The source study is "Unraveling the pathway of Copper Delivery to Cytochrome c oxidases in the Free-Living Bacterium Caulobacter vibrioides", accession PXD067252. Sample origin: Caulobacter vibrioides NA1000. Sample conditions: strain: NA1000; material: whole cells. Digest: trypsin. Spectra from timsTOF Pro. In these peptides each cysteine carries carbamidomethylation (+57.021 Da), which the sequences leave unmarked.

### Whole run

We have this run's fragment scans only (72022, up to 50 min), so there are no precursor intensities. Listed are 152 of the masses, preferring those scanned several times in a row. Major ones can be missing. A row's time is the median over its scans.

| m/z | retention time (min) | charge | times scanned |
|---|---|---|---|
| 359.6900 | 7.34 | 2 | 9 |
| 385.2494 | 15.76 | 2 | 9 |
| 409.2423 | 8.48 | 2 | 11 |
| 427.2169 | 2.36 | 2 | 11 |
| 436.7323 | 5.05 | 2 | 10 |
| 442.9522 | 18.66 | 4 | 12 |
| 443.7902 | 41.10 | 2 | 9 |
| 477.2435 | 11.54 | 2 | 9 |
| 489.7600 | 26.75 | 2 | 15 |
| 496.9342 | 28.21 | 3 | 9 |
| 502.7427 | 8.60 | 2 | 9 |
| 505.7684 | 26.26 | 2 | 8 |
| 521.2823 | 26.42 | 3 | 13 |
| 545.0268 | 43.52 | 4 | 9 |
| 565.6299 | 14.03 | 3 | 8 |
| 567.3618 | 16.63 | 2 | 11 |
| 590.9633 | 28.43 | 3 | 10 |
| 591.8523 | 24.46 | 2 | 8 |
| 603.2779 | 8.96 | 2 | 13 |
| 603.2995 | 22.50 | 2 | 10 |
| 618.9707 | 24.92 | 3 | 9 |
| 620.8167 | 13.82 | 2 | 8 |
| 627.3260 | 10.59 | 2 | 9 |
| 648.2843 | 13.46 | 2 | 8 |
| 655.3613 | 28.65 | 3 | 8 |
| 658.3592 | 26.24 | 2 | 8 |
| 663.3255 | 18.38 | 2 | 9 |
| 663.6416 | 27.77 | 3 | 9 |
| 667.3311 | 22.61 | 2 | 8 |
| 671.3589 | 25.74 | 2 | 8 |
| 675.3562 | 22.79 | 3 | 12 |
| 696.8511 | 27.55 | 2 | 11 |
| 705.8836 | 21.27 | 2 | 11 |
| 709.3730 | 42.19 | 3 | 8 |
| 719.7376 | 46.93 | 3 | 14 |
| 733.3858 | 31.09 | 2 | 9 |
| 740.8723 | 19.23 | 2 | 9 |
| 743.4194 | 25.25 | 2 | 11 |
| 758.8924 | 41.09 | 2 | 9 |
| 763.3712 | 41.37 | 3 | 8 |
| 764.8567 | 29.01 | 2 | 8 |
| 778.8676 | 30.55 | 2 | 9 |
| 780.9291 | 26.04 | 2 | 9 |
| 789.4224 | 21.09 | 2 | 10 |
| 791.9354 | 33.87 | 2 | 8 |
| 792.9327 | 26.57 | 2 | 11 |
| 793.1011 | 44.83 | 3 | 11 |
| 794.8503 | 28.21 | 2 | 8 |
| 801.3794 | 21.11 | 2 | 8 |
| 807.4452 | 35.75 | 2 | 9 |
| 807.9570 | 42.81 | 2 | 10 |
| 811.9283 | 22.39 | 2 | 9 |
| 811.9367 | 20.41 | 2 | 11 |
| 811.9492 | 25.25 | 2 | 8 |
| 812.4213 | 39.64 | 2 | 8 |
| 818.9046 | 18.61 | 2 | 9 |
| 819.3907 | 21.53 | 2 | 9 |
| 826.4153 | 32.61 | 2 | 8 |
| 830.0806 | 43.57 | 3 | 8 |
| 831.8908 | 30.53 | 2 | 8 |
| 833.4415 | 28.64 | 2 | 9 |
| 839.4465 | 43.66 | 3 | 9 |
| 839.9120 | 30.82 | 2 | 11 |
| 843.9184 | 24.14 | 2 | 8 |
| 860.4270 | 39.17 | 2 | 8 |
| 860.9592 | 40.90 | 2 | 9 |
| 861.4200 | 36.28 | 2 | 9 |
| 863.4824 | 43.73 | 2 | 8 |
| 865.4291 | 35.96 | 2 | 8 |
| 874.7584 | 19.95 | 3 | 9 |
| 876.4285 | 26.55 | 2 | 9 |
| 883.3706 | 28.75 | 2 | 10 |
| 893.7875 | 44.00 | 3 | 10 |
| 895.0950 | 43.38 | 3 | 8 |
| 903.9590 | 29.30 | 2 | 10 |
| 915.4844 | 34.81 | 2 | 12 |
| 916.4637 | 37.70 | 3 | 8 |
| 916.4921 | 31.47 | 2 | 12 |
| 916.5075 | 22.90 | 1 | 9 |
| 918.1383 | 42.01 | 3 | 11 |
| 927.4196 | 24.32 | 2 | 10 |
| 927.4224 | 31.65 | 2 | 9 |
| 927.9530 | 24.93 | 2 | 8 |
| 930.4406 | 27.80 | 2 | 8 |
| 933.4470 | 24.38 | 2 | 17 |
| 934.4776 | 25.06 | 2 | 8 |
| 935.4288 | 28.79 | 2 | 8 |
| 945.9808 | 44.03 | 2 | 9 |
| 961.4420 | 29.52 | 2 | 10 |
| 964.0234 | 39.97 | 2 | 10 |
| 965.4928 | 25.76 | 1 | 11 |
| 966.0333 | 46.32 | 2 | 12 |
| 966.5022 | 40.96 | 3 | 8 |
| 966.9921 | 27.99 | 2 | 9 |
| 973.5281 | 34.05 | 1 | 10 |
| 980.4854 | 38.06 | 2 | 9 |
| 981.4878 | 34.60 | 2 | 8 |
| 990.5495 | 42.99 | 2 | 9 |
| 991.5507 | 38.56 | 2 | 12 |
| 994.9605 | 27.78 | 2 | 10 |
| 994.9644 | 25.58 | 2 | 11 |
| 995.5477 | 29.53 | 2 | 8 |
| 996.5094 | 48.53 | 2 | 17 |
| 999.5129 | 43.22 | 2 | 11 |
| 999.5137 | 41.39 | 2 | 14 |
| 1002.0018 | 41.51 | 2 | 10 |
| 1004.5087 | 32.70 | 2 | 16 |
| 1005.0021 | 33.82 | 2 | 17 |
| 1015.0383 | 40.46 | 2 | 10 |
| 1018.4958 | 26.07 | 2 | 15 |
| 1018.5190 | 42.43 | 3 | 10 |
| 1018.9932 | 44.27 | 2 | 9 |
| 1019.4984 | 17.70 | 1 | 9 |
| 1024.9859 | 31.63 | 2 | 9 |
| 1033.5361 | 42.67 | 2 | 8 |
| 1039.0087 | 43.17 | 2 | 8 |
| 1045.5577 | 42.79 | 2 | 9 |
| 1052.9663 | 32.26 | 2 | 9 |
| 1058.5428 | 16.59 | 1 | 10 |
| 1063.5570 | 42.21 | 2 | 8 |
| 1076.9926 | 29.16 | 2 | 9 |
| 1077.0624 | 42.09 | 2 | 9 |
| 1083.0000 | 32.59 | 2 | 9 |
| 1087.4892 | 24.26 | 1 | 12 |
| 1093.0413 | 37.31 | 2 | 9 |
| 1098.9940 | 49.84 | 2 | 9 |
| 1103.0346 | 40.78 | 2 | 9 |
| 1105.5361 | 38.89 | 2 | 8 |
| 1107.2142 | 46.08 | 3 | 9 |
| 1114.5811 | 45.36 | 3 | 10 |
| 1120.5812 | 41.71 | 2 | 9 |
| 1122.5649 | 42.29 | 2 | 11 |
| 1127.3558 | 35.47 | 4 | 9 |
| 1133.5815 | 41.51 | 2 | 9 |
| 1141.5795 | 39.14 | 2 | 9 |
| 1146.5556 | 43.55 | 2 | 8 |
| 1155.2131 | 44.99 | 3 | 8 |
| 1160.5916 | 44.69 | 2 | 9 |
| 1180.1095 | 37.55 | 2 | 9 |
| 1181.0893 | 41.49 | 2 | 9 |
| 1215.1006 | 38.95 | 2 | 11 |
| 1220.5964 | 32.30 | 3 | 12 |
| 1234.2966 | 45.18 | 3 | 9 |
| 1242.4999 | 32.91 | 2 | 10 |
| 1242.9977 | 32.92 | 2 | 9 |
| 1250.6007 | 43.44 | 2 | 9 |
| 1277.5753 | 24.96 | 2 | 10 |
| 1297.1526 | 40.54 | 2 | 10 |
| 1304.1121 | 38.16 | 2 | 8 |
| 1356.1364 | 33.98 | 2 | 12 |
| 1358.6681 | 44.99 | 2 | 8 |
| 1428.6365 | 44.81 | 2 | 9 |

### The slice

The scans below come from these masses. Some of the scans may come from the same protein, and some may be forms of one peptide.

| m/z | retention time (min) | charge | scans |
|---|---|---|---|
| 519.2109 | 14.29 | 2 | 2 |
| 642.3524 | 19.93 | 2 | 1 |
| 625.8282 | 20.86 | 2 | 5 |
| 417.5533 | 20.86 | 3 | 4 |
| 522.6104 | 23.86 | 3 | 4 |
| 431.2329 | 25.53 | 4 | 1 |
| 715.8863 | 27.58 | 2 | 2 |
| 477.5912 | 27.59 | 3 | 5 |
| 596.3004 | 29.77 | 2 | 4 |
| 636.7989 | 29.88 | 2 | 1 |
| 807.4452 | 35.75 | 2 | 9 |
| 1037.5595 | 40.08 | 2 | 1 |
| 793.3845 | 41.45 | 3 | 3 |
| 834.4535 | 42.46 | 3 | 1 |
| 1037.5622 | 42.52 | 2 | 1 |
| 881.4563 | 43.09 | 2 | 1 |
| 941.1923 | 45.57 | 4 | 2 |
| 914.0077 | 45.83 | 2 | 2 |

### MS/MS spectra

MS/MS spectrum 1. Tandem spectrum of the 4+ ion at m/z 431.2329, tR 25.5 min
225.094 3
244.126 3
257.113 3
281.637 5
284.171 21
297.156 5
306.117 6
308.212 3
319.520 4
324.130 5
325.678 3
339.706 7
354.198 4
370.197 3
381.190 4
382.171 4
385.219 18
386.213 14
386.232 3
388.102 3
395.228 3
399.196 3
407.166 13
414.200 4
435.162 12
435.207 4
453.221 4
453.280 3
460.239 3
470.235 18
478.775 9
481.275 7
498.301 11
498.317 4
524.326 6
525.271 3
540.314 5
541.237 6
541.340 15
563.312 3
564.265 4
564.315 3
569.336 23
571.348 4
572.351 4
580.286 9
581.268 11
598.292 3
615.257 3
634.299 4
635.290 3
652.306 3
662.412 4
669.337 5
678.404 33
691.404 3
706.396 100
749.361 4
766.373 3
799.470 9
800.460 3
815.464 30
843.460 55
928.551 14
Ions assigned: 284.171 -> y2 +HK, 399.196 -> y3 +D, 470.235 -> y4 +A, 598.292 -> y5 +Q, 669.337 -> y6 +A, 766.373 -> y7 +P, 385.219 -> b3 +RLD, 498.301 -> b4 +L, 569.336 -> b5 +A, 706.396 -> b6 +H, 843.460 -> b7 +H, 478.775 -> b8²⁺ +L, 319.520 -> b8³⁺, 381.190 -> y3-H2O, 382.171 -> y3-NH3, 580.286 -> y5-H2O, 581.268 -> y5-NH3, 652.306 -> y6-NH3, 749.361 -> y7-NH3, 481.275 -> b4-NH3, 541.340 -> a5, 678.404 -> a6, 815.464 -> a7, 297.156 -> PAQ internal, 324.130 -> ADH internal
Top candidate: RLDLAHHLPAQADHK 99%
Protein: Acetyl ornithine aminotransferase (CCNA_03233, A0A0H3CBV1)

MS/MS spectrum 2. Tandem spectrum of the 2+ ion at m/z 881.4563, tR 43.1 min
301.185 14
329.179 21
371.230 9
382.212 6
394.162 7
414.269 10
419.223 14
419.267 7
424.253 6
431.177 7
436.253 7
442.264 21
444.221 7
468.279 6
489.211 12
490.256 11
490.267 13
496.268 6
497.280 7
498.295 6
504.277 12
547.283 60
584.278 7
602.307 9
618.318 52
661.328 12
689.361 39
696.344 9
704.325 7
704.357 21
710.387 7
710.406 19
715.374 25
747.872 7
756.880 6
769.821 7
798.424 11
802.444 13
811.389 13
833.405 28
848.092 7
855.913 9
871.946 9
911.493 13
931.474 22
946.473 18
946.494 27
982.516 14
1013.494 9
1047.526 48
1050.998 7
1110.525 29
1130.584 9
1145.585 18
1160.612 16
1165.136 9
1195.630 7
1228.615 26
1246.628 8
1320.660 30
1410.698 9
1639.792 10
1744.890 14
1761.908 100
Ions assigned: 504.277 -> y4, 704.357 -> y6 +AE, 833.405 -> y7 +E, 946.494 -> y8 +L, 1047.526 -> y9 +T, 1160.612 -> y10 +L, 1320.660 -> y11 +C, 329.179 -> b4, 442.264 -> b5 +I, 602.307 -> b6 +C, 715.374 -> b7 +L, 424.253 -> b5-H2O, 584.278 -> b6-H2O, 798.424 -> b8-H2O, 911.493 -> b9-H2O, 301.185 -> a4, 414.269 -> a5, 1761.908 -> p, 371.230 -> SGLI internal, 431.177 -> EAET internal
Top candidate: ASGLICLTLEAETIDR 99%
Protein: Multifunctional fusion protein (ribA, A0A0H3C6U2)

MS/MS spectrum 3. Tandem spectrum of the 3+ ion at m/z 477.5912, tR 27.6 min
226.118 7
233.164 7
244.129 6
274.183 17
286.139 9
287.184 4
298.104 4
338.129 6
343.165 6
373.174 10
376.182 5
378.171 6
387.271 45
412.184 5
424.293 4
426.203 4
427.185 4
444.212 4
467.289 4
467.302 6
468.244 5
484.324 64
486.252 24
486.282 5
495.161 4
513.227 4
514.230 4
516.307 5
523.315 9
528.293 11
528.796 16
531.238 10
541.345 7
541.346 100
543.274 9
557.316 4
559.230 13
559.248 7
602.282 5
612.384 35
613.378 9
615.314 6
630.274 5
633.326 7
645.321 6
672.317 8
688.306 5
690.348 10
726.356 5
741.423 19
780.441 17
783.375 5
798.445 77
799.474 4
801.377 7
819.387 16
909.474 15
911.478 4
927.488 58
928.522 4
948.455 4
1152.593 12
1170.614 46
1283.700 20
Ions assigned: 274.183 -> y2 +VR, 387.271 -> y3 +I, 484.324 -> y4 +P, 541.346 -> y5 +G, 612.384 -> y6 +A, 741.423 -> y7 +E, 798.445 -> y8 +G, 927.488 -> y9 +E, 528.293 -> y10²⁺ +K, 1170.614 -> y11 +D, 1283.700 -> y12 +L, 376.182 -> b3 +FLD, 633.326 -> b5 +KE, 690.348 -> b6 +G, 819.387 -> b7 +E, 467.302 -> y4-NH3, 780.441 -> y8-H2O, 909.474 -> y9-H2O, 1152.593 -> y11-H2O, 244.129 -> b4-NH3²⁺, 615.314 -> b5-H2O, 801.377 -> b7-H2O, 233.164 -> a2, 226.118 -> AGP internal, 373.174 -> DKE internal, 444.212 -> KEGE internal, 486.252 -> LDKE internal
Top candidate: FLDKEGEAGPIVR 99%
Protein: Acetyl ornithine aminotransferase (CCNA_03233, A0A0H3CBV1)

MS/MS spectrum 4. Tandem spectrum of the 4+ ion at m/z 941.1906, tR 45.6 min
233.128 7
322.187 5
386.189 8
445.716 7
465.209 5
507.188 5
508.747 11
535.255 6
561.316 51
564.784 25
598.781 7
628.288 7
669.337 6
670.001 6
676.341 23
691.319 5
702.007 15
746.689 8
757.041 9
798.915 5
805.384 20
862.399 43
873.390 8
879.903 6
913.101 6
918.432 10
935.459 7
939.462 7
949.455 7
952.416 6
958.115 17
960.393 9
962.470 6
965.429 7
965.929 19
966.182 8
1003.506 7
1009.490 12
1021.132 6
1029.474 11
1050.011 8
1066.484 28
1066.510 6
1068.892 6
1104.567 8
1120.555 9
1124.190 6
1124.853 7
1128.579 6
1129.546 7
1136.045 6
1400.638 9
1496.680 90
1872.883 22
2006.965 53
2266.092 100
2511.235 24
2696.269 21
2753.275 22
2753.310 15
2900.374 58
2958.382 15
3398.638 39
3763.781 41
Ions assigned: 322.187 -> y2 +FR, 561.316 -> y5 +PAA, 676.341 -> y6 +D, 805.384 -> y7 +E, 862.399 -> y8 +G, 1009.490 -> y9 +F, 1066.484 -> y10 +G, 1496.680 -> y14, 918.432 -> b8, 1128.579 -> b10 +PI, 564.784 -> b10²⁺, 939.462 -> b17²⁺, 1003.506 -> b18²⁺ +Q, 669.337 -> b18³⁺, 2266.092 -> b20 +PY, 2696.269 -> b24, 2753.310 -> b25 +G, 2900.374 -> b26 +F, 1029.474 -> b28³⁺ +GE, 691.319 -> y13-H2O²⁺
Top candidate: HMHVQGDLPIPGVEHVMQPYPFGEGFGEDPAAFR 90%
Protein: Acetyl ornithine aminotransferase (CCNA_03233, A0A0H3CBV1)

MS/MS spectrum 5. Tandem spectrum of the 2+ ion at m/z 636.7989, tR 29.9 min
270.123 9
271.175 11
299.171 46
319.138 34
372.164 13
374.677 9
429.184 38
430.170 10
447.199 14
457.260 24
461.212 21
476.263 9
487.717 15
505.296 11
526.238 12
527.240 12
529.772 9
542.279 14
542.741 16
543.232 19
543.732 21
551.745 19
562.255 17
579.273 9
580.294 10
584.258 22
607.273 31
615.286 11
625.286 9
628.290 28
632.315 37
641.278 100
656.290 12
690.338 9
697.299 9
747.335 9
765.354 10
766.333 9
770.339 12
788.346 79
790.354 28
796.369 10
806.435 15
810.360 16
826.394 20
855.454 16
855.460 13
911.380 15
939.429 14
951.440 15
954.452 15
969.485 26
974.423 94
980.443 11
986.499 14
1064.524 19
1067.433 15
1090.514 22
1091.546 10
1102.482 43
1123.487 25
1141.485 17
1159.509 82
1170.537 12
Ions assigned: 319.138 -> y2 +HY, 447.199 -> y3 +Q, 584.258 -> y4 +H, 641.278 -> y5 +G, 788.346 -> y6 +F, 974.423 -> y7 +W, 487.717 -> y7²⁺, 1102.482 -> y8 +Q, 551.745 -> y8²⁺, 1159.509 -> y9 +G, 299.171 -> b3 +LGQ, 632.315 -> b5 +WF, 826.394 -> b7 +GH, 954.452 -> b8 +Q, 429.184 -> y3-H2O, 430.170 -> y3-NH3, 543.232 -> y8-NH3²⁺, 615.286 -> b5-NH3, 271.175 -> a3, 628.290 -> p-NH3²⁺, 372.164 -> GQW internal, 543.732 -> y8-NH3²⁺ M+1
Top candidate: LGQWFGHQHY 99%
Protein: Acetyl ornithine aminotransferase (CCNA_03233, A0A0H3CBV1)

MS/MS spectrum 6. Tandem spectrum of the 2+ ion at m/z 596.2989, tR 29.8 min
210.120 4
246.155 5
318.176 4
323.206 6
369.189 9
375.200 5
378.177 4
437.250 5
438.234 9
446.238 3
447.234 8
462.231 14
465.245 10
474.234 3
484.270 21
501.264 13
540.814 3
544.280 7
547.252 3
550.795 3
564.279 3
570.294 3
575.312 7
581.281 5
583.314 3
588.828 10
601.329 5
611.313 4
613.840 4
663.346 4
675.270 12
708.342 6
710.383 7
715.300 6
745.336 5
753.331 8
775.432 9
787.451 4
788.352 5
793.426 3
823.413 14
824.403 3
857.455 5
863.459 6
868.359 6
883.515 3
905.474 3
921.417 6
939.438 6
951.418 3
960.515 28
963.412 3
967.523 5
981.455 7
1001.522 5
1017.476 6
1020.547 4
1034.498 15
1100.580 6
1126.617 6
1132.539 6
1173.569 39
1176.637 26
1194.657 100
Ions assigned: 581.281 -> y4, 823.413 -> y6 +LE, 369.189 -> b3 +RPD, 611.313 -> b5 +LE, 710.383 -> b6 +V, 857.455 -> b7 +F, 1017.476 -> b8 +C, 921.417 -> y7-NH3, 465.245 -> b4-NH3
Top candidate: RPDLEVFCR 90%
Protein: Multifunctional fusion protein (ribA, A0A0H3C6U2)

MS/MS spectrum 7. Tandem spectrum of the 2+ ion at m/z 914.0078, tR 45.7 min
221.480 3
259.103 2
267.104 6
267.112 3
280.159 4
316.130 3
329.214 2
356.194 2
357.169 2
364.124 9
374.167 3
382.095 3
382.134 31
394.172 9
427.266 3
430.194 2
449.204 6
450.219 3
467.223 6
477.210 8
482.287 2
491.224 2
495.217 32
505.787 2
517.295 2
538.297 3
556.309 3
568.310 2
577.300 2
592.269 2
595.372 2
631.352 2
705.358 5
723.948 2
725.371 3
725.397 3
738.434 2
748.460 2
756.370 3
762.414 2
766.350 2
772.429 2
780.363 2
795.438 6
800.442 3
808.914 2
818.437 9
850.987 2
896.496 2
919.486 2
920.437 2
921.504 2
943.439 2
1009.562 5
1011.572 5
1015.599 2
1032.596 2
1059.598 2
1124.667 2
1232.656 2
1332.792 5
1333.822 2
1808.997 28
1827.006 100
Ions assigned: 482.287 -> y4, 595.372 -> y5 +L, 795.438 -> y7 +AE, 1009.562 -> y9 +TI, 1332.792 -> y12 +PLL, 267.112 -> b2 +EH, 382.134 -> b3 +D, 495.217 -> b4 +L, 592.269 -> b5 +P, 705.358 -> b6 +L, 818.437 -> b7 +L, 919.486 -> b8 +T, 1232.656 -> b11 +IAE, 364.124 -> b3-H2O, 477.210 -> b4-H2O, 800.442 -> b7-H2O, 467.223 -> a4, 1827.006 -> p
Top candidate: EHDLPLLTIAELVAHR 99%
Protein: Multifunctional fusion protein (ribA, A0A0H3C6U2)

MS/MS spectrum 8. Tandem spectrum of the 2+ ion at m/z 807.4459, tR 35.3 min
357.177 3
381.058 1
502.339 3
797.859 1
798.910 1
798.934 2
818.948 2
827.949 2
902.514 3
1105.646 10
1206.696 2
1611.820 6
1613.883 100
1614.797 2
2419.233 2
Ions assigned: 502.339 -> y4, 902.514 -> y7 +RED, 357.177 -> b3 +NIE, 798.934 -> p-NH3²⁺, 1613.883 -> p
Top candidate: NIEIIEREDLITR 90%
Protein: Acetyl ornithine aminotransferase (CCNA_03233, A0A0H3CBV1)

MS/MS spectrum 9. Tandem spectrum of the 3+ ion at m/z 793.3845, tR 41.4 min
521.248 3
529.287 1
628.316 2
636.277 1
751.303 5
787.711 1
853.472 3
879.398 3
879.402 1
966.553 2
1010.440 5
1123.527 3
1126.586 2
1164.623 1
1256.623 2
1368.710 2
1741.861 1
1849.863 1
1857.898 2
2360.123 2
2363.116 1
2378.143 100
Ions assigned: 521.248 -> y5, 636.277 -> y6 +D, 751.303 -> y7 +D, 879.398 -> y8 +K, 1010.440 -> y9 +M, 1123.527 -> y10 +I, 1849.863 -> y17, 529.287 -> b5, 853.472 -> b9, 966.553 -> b10 +I, 1126.586 -> b11 +C, 628.316 -> b12²⁺ +E, 1368.710 -> b13 +I, 1857.898 -> b17, 787.711 -> p-NH3³⁺, 2378.143 -> p
Top candidate: MAGLRPAGVICEIMKDDGSMAR 90%
Protein: Multifunctional fusion protein (ribA, A0A0H3C6U2)

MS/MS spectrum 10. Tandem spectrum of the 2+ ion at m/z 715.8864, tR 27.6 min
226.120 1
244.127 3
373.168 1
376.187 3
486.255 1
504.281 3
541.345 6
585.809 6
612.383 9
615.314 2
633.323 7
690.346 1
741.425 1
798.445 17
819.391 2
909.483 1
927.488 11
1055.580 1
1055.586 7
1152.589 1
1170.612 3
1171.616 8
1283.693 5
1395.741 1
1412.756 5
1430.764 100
Same neutral mass as scan 3, at another charge and at about the same time. The peaks in common include scan 3's b7, y5, y6, y7, y8, y9, y11 and y12.
Ions assigned: 541.345 -> y5, 612.383 -> y6 +A, 741.425 -> y7 +E, 798.445 -> y8 +G, 927.488 -> y9 +E, 1055.586 -> y10 +K, 1170.612 -> y11 +D, 585.809 -> y11²⁺, 1283.693 -> y12 +L, 376.187 -> b3 +FLD, 504.281 -> b4 +K, 633.323 -> b5 +E, 690.346 -> b6 +G, 819.391 -> b7 +E, 909.483 -> y9-H2O, 1152.589 -> y11-H2O, 615.314 -> b5-H2O, 1430.764 -> p, 226.120 -> AGP internal, 486.255 -> LDKE internal
Top candidate: FLDKEGEAGPIVR 99%
Protein: Acetyl ornithine aminotransferase (CCNA_03233, A0A0H3CBV1)

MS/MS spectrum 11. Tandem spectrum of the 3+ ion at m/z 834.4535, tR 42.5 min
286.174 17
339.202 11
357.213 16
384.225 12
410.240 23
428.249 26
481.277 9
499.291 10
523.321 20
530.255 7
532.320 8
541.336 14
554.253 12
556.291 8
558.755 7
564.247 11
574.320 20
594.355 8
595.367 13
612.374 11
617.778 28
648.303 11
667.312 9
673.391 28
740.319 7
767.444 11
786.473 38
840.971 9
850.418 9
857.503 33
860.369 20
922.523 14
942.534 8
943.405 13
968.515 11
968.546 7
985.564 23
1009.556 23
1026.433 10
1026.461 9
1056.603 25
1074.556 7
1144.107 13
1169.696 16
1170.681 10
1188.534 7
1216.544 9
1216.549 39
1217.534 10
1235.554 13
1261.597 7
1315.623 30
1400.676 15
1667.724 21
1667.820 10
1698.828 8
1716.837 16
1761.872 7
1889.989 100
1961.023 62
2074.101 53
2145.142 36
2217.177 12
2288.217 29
Ions assigned: 532.320 -> y4, 922.523 -> y8, 1009.556 -> y9 +S, 1889.989 -> y18, 1961.023 -> y19 +A, 2074.101 -> y20 +I, 2145.142 -> y21 +A, 1144.107 -> y23²⁺ +AA, 286.174 -> b3 +TIA, 357.213 -> b4 +A, 428.249 -> b5 +A, 541.336 -> b6 +I, 612.374 -> b7 +A, 339.202 -> b4-H2O, 410.240 -> b5-H2O, 523.321 -> b6-H2O, 594.355 -> b7-H2O, 554.253 -> PDAQAA internal
Top candidate: TIAAAIAPDAQAADLVSPGHVFPLR 90%
Protein: Multifunctional fusion protein (ribA, A0A0H3C6U2)
Probably co-isolated: TNDKAGDGTTTATVLAQAIVQEGLK, charge 3, m/z 834.77; its peaks: 530.255 -> b5, 574.320 -> y5, 673.391 -> y6, 786.473 -> y7, 857.503 -> y8, 860.369 -> b9, 985.564 -> y9, 1056.603 -> y10, 1716.837 -> b18

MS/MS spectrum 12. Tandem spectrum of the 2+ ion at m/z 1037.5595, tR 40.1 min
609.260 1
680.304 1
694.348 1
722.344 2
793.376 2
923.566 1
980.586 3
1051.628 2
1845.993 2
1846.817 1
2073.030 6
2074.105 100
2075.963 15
Ions assigned: 923.566 -> y9, 980.586 -> y10 +G, 1051.628 -> y11 +A, 1845.993 -> y19, 609.260 -> b6, 722.344 -> b7 +L, 793.376 -> b8 +A, 694.348 -> a7, 2074.105 -> p
Top candidate: IDGGEHLAMVAGPLTGAPLVR 90%
Protein: Multifunctional fusion protein (ribA, A0A0H3C6U2)

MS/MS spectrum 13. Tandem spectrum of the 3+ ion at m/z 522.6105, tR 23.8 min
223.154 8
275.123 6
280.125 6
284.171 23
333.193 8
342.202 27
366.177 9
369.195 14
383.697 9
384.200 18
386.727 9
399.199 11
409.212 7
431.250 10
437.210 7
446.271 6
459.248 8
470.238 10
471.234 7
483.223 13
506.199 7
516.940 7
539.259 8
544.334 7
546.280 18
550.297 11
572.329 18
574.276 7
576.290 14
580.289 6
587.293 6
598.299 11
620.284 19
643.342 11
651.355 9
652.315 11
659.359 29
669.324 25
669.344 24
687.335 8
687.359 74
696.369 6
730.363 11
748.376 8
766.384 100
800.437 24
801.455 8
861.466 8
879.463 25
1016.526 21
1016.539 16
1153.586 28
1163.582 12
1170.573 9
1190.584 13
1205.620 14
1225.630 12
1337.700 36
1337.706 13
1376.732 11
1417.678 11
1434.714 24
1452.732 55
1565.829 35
Compared with scan 1, this peptide measures about 156.09 Da lighter. The peaks in common include scan 1's y2, y3, y4, y5, y6 and y7. Moved by the same mass: that scan's b4 to 342.202 (b3 here), b6 to 550.297 (b5 here), b7 to 687.359 (b6 here).
Ions assigned: 284.171 -> y2 +HK, 399.199 -> y3 +D, 470.238 -> y4 +A, 598.299 -> y5 +Q, 669.324 -> y6 +A, 766.384 -> y7 +P, 383.697 -> y7²⁺, 879.463 -> y8 +L, 1016.526 -> y9 +H, 1153.586 -> y10 +H, 1337.706 -> y12 +LA, 1452.732 -> y13 +D, 342.202 -> b3 +LDL, 550.297 -> b5 +AH, 687.359 -> b6 +H, 800.437 -> b7 +L, 580.289 -> y5-H2O, 748.376 -> y7-H2O, 861.466 -> y8-H2O, 1434.714 -> y13-H2O, 669.344 -> b6-H2O, 659.359 -> a6, 516.940 -> p-NH3³⁺, 275.123 -> HH internal, 459.248 -> LAHH internal, 483.223 -> PAQAD internal
Top candidate: LDLAHHLPAQADHK 99%
Protein: Acetyl ornithine aminotransferase (CCNA_03233, A0A0H3CBV1)

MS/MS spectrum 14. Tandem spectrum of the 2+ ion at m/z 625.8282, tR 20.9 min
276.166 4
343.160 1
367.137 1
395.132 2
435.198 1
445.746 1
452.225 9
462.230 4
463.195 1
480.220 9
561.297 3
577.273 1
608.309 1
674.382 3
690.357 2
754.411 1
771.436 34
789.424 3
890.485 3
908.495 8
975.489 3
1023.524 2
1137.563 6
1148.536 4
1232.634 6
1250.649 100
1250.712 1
Ions assigned: 276.166 -> y2 +TR, 462.230 -> y4 +GE, 561.297 -> y5 +V, 674.382 -> y6 +L, 771.436 -> y7 +P, 908.495 -> y8 +H, 1023.524 -> y9 +D, 1137.563 -> y10 +N, 343.160 -> b3 +LND, 480.220 -> b4 +H, 577.273 -> b5 +P, 690.357 -> b6 +L, 789.424 -> b7 +V, 975.489 -> b9 +GE, 754.411 -> y7-NH3, 890.485 -> y8-H2O, 445.746 -> y8-H2O²⁺, 463.195 -> b4-NH3, 452.225 -> a4, 1250.649 -> p, 367.137 -> NDH internal
Top candidate: LNDHPLVGETR 99%
Protein: Acetyl ornithine aminotransferase (CCNA_03233, A0A0H3CBV1)

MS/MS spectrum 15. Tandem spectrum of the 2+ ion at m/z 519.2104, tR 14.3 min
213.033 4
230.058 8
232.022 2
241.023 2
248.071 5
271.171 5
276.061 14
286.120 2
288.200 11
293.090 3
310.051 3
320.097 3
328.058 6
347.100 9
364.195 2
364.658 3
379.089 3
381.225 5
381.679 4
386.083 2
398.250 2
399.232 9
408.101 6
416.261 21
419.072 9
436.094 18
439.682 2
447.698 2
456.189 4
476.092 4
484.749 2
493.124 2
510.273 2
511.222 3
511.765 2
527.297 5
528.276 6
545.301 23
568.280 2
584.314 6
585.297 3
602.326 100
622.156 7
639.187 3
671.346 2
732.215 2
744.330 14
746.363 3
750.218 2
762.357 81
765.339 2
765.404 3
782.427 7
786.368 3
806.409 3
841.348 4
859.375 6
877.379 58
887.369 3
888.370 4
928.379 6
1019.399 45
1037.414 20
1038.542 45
Ions assigned: 288.200 -> y2 +LR, 416.261 -> y3 +Q, 545.301 -> y4 +E, 602.326 -> y5 +G, 762.357 -> y6 +C, 381.679 -> y6²⁺, 877.379 -> y7 +D, 276.061 -> b2 +CD, 436.094 -> b3 +C, 493.124 -> b4 +G, 622.156 -> b5 +E, 750.218 -> b6 +Q, 271.171 -> y2-NH3, 398.250 -> y3-H2O, 399.232 -> y3-NH3, 527.297 -> y4-H2O, 528.276 -> y4-NH3, 584.314 -> y5-H2O, 585.297 -> y5-NH3, 859.375 -> y7-H2O, 732.215 -> b6-H2O, 248.071 -> a2, 408.101 -> a3, 1037.414 -> p, 347.100 -> CGE internal
Top candidate: CDCGEQLR 99%
Protein: Multifunctional fusion protein (ribA, A0A0H3C6U2)

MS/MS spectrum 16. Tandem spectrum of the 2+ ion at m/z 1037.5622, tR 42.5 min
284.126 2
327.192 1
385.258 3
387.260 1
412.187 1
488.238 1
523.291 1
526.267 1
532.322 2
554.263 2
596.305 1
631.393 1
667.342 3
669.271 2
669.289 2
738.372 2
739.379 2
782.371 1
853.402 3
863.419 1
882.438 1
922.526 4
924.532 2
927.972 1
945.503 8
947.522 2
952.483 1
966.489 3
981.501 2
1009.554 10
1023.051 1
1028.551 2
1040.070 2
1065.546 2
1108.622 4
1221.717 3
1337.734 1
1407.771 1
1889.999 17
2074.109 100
Compared with scan 11, this peptide measures about 427.23 Da lighter. Shared peaks include that scan's y4, y8, y9 and y18.
Ions assigned: 385.258 -> y3 +PLR, 532.322 -> y4 +F, 631.393 -> y5 +V, 922.526 -> y8 +PGH, 1009.554 -> y9 +S, 1108.622 -> y10 +V, 1221.717 -> y11 +L, 1407.771 -> y13 +AD, 1889.999 -> y18, 945.503 -> y18²⁺, 596.305 -> b6, 667.342 -> b7 +A, 738.372 -> b8 +A, 853.402 -> b9 +D, 966.489 -> b10 +L, 1065.546 -> b11 +V, 1028.551 -> p-H2O²⁺, 2074.109 -> p, 284.126 -> APD internal
Top candidate: IAPDAQAADLVSPGHVFPLR 99%
Protein: Multifunctional fusion protein (ribA, A0A0H3C6U2)

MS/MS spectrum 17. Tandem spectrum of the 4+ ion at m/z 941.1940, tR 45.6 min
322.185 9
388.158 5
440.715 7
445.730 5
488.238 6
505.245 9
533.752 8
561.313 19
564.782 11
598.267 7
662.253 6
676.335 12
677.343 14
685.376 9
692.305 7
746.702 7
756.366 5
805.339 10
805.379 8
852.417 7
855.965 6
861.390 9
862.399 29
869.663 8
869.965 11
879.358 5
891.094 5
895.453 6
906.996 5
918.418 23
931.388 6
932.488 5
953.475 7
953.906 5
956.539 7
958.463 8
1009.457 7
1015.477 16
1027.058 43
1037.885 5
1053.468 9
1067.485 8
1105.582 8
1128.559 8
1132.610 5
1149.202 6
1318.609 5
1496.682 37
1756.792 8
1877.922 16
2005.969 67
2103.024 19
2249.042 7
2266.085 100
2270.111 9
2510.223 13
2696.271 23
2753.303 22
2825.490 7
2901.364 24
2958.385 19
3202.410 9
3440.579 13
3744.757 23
Same precursor as scan 4 and at about the same time. Recurring here: that scan's b24, b25, y2, y5, y6, y7, y8 and y14.
Ions assigned: 322.185 -> y2 +FR, 561.313 -> y5 +PAA, 676.335 -> y6 +D, 805.379 -> y7 +E, 862.399 -> y8 +G, 1009.457 -> y9 +F, 505.245 -> y9²⁺, 533.752 -> y10²⁺ +G, 598.267 -> y11²⁺ +E, 1496.682 -> y14 +PFG, 1756.792 -> y16 +PY, 805.339 -> b7, 918.418 -> b8 +L, 1015.477 -> b9 +P, 1128.559 -> b10 +I, 564.782 -> b10²⁺, 1877.922 -> b17, 2005.969 -> b18 +Q, 2103.024 -> b19 +P, 2266.085 -> b20 +Y, 2510.223 -> b22 +PF, 2696.271 -> b24 +GE, 2753.303 -> b25 +G, 3440.579 -> b32, 388.158 -> b3-H2O, 2249.042 -> b20-NH3
Top candidate: HMHVQGDLPIPGVEHVMQPYPFGEGFGEDPAAFR 99%
Protein: Acetyl ornithine aminotransferase (CCNA_03233, A0A0H3CBV1)

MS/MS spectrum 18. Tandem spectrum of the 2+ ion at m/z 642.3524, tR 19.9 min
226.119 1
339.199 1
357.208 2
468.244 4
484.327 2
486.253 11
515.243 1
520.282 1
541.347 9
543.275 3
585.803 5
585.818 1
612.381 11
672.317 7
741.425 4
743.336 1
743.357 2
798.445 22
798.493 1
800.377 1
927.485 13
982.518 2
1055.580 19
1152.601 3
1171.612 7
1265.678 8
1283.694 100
Against scan 3, the neutral mass is about 147.06 Da lighter. Recurring here: scan 3's y4, y5, y6, y7, y8 and y9. Shifted by that mass: that scan's b5 to 486.253 (b4 here), b6 to 543.275 (b5 here), b7 to 672.317 (b6 here).
Ions assigned: 484.327 -> y4, 541.347 -> y5 +G, 612.381 -> y6 +A, 741.425 -> y7 +E, 798.445 -> y8 +G, 927.485 -> y9 +E, 1055.580 -> y10 +K, 585.803 -> y11²⁺ +D, 357.208 -> b3 +LDK, 486.253 -> b4 +E, 543.275 -> b5 +G, 672.317 -> b6 +E, 743.357 -> b7 +A, 800.377 -> b8 +G, 1152.601 -> y11-H2O, 339.199 -> b3-H2O, 468.244 -> b4-H2O, 1283.694 -> p, 226.119 -> AGP internal
Top candidate: LDKEGEAGPIVR 99%
Protein: Acetyl ornithine aminotransferase (CCNA_03233, A0A0H3CBV1)

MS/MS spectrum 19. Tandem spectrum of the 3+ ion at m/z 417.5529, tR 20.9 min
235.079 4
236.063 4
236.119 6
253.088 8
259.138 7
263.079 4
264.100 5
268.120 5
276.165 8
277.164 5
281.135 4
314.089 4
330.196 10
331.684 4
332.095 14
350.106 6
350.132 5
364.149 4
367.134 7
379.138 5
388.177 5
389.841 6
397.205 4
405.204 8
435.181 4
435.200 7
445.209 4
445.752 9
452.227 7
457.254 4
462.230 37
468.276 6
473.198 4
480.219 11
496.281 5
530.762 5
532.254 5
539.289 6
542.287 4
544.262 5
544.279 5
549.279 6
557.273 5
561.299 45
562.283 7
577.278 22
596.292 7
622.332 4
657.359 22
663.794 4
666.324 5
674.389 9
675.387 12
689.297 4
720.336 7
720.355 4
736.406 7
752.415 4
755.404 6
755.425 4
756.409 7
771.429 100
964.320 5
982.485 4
Same neutral mass as scan 14, at another charge and at about the same time. Recurring here: that scan's b4, b5, y2, y4, y5, y6 and y7.
Ions assigned: 276.165 -> y2 +TR, 405.204 -> y3 +E, 462.230 -> y4 +G, 561.299 -> y5 +V, 674.389 -> y6 +L, 771.429 -> y7 +P, 480.219 -> b4, 577.278 -> b5 +P, 259.138 -> y2-NH3, 388.177 -> y3-NH3, 445.209 -> y4-NH3, 544.279 -> y5-NH3, 657.359 -> y6-NH3, 445.752 -> y8-H2O²⁺, 452.227 -> a4, 549.279 -> a5, 367.134 -> NDH internal
Top candidate: LNDHPLVGETR 99%
Protein: Acetyl ornithine aminotransferase (CCNA_03233, A0A0H3CBV1)

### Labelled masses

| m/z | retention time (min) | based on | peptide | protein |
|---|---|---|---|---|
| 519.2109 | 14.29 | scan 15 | CDCGEQLR | ribA |
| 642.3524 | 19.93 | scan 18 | LDKEGEAGPIVR | Acetyl ornithine aminotransferase (A0A0H3CBV1) |
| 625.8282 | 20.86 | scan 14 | LNDHPLVGETR | Acetyl ornithine aminotransferase (A0A0H3CBV1) |
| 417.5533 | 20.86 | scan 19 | LNDHPLVGETR | Acetyl ornithine aminotransferase (A0A0H3CBV1) |
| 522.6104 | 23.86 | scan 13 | LDLAHHLPAQADHK | Acetyl ornithine aminotransferase (A0A0H3CBV1) |
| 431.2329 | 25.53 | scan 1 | RLDLAHHLPAQADHK | Acetyl ornithine aminotransferase (A0A0H3CBV1) |
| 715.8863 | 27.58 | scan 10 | FLDKEGEAGPIVR | Acetyl ornithine aminotransferase (A0A0H3CBV1) |
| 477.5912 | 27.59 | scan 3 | FLDKEGEAGPIVR | Acetyl ornithine aminotransferase (A0A0H3CBV1) |
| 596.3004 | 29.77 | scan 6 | RPDLEVFCR | ribA |
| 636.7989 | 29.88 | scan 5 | LGQWFGHQHY | Acetyl ornithine aminotransferase (A0A0H3CBV1) |
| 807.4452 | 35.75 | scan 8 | NIEIIEREDLITR | Acetyl ornithine aminotransferase (A0A0H3CBV1) |
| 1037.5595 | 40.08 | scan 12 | IDGGEHLAMVAGPLTGAPLVR | ribA |
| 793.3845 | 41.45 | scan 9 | MAGLRPAGVICEIMKDDGSMAR | ribA |
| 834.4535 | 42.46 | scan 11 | TIAAAIAPDAQAADLVSPGHVFPLR | ribA |
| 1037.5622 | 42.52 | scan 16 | IAPDAQAADLVSPGHVFPLR | ribA |
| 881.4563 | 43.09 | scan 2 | ASGLICLTLEAETIDR | ribA |
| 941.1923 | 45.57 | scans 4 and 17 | HMHVQGDLPIPGVEHVMQPYPFGEGFGEDPAAFR | Acetyl ornithine aminotransferase (A0A0H3CBV1) |
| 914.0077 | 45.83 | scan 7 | EHDLPLLTIAELVAHR | ribA |

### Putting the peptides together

- Scans 1, 3, 4, 5, 8, 10, 13, 14, 17, 18 and 19: 8 peptides of Acetyl ornithine aminotransferase (CCNA_03233, A0A0H3CBV1). These scans cover residues 15-29, 172-205, 272-281, 340-352, 368-378 and 398-410 of its 467 residues.
- Scans 2, 6, 7, 9, 11, 12, 15 and 16: 8 peptides of Multifunctional fusion protein (ribA, A0A0H3C6U2). These scans cover residues 50-65, 105-129, 151-197, 230-250 and 266-273 of its 400 residues.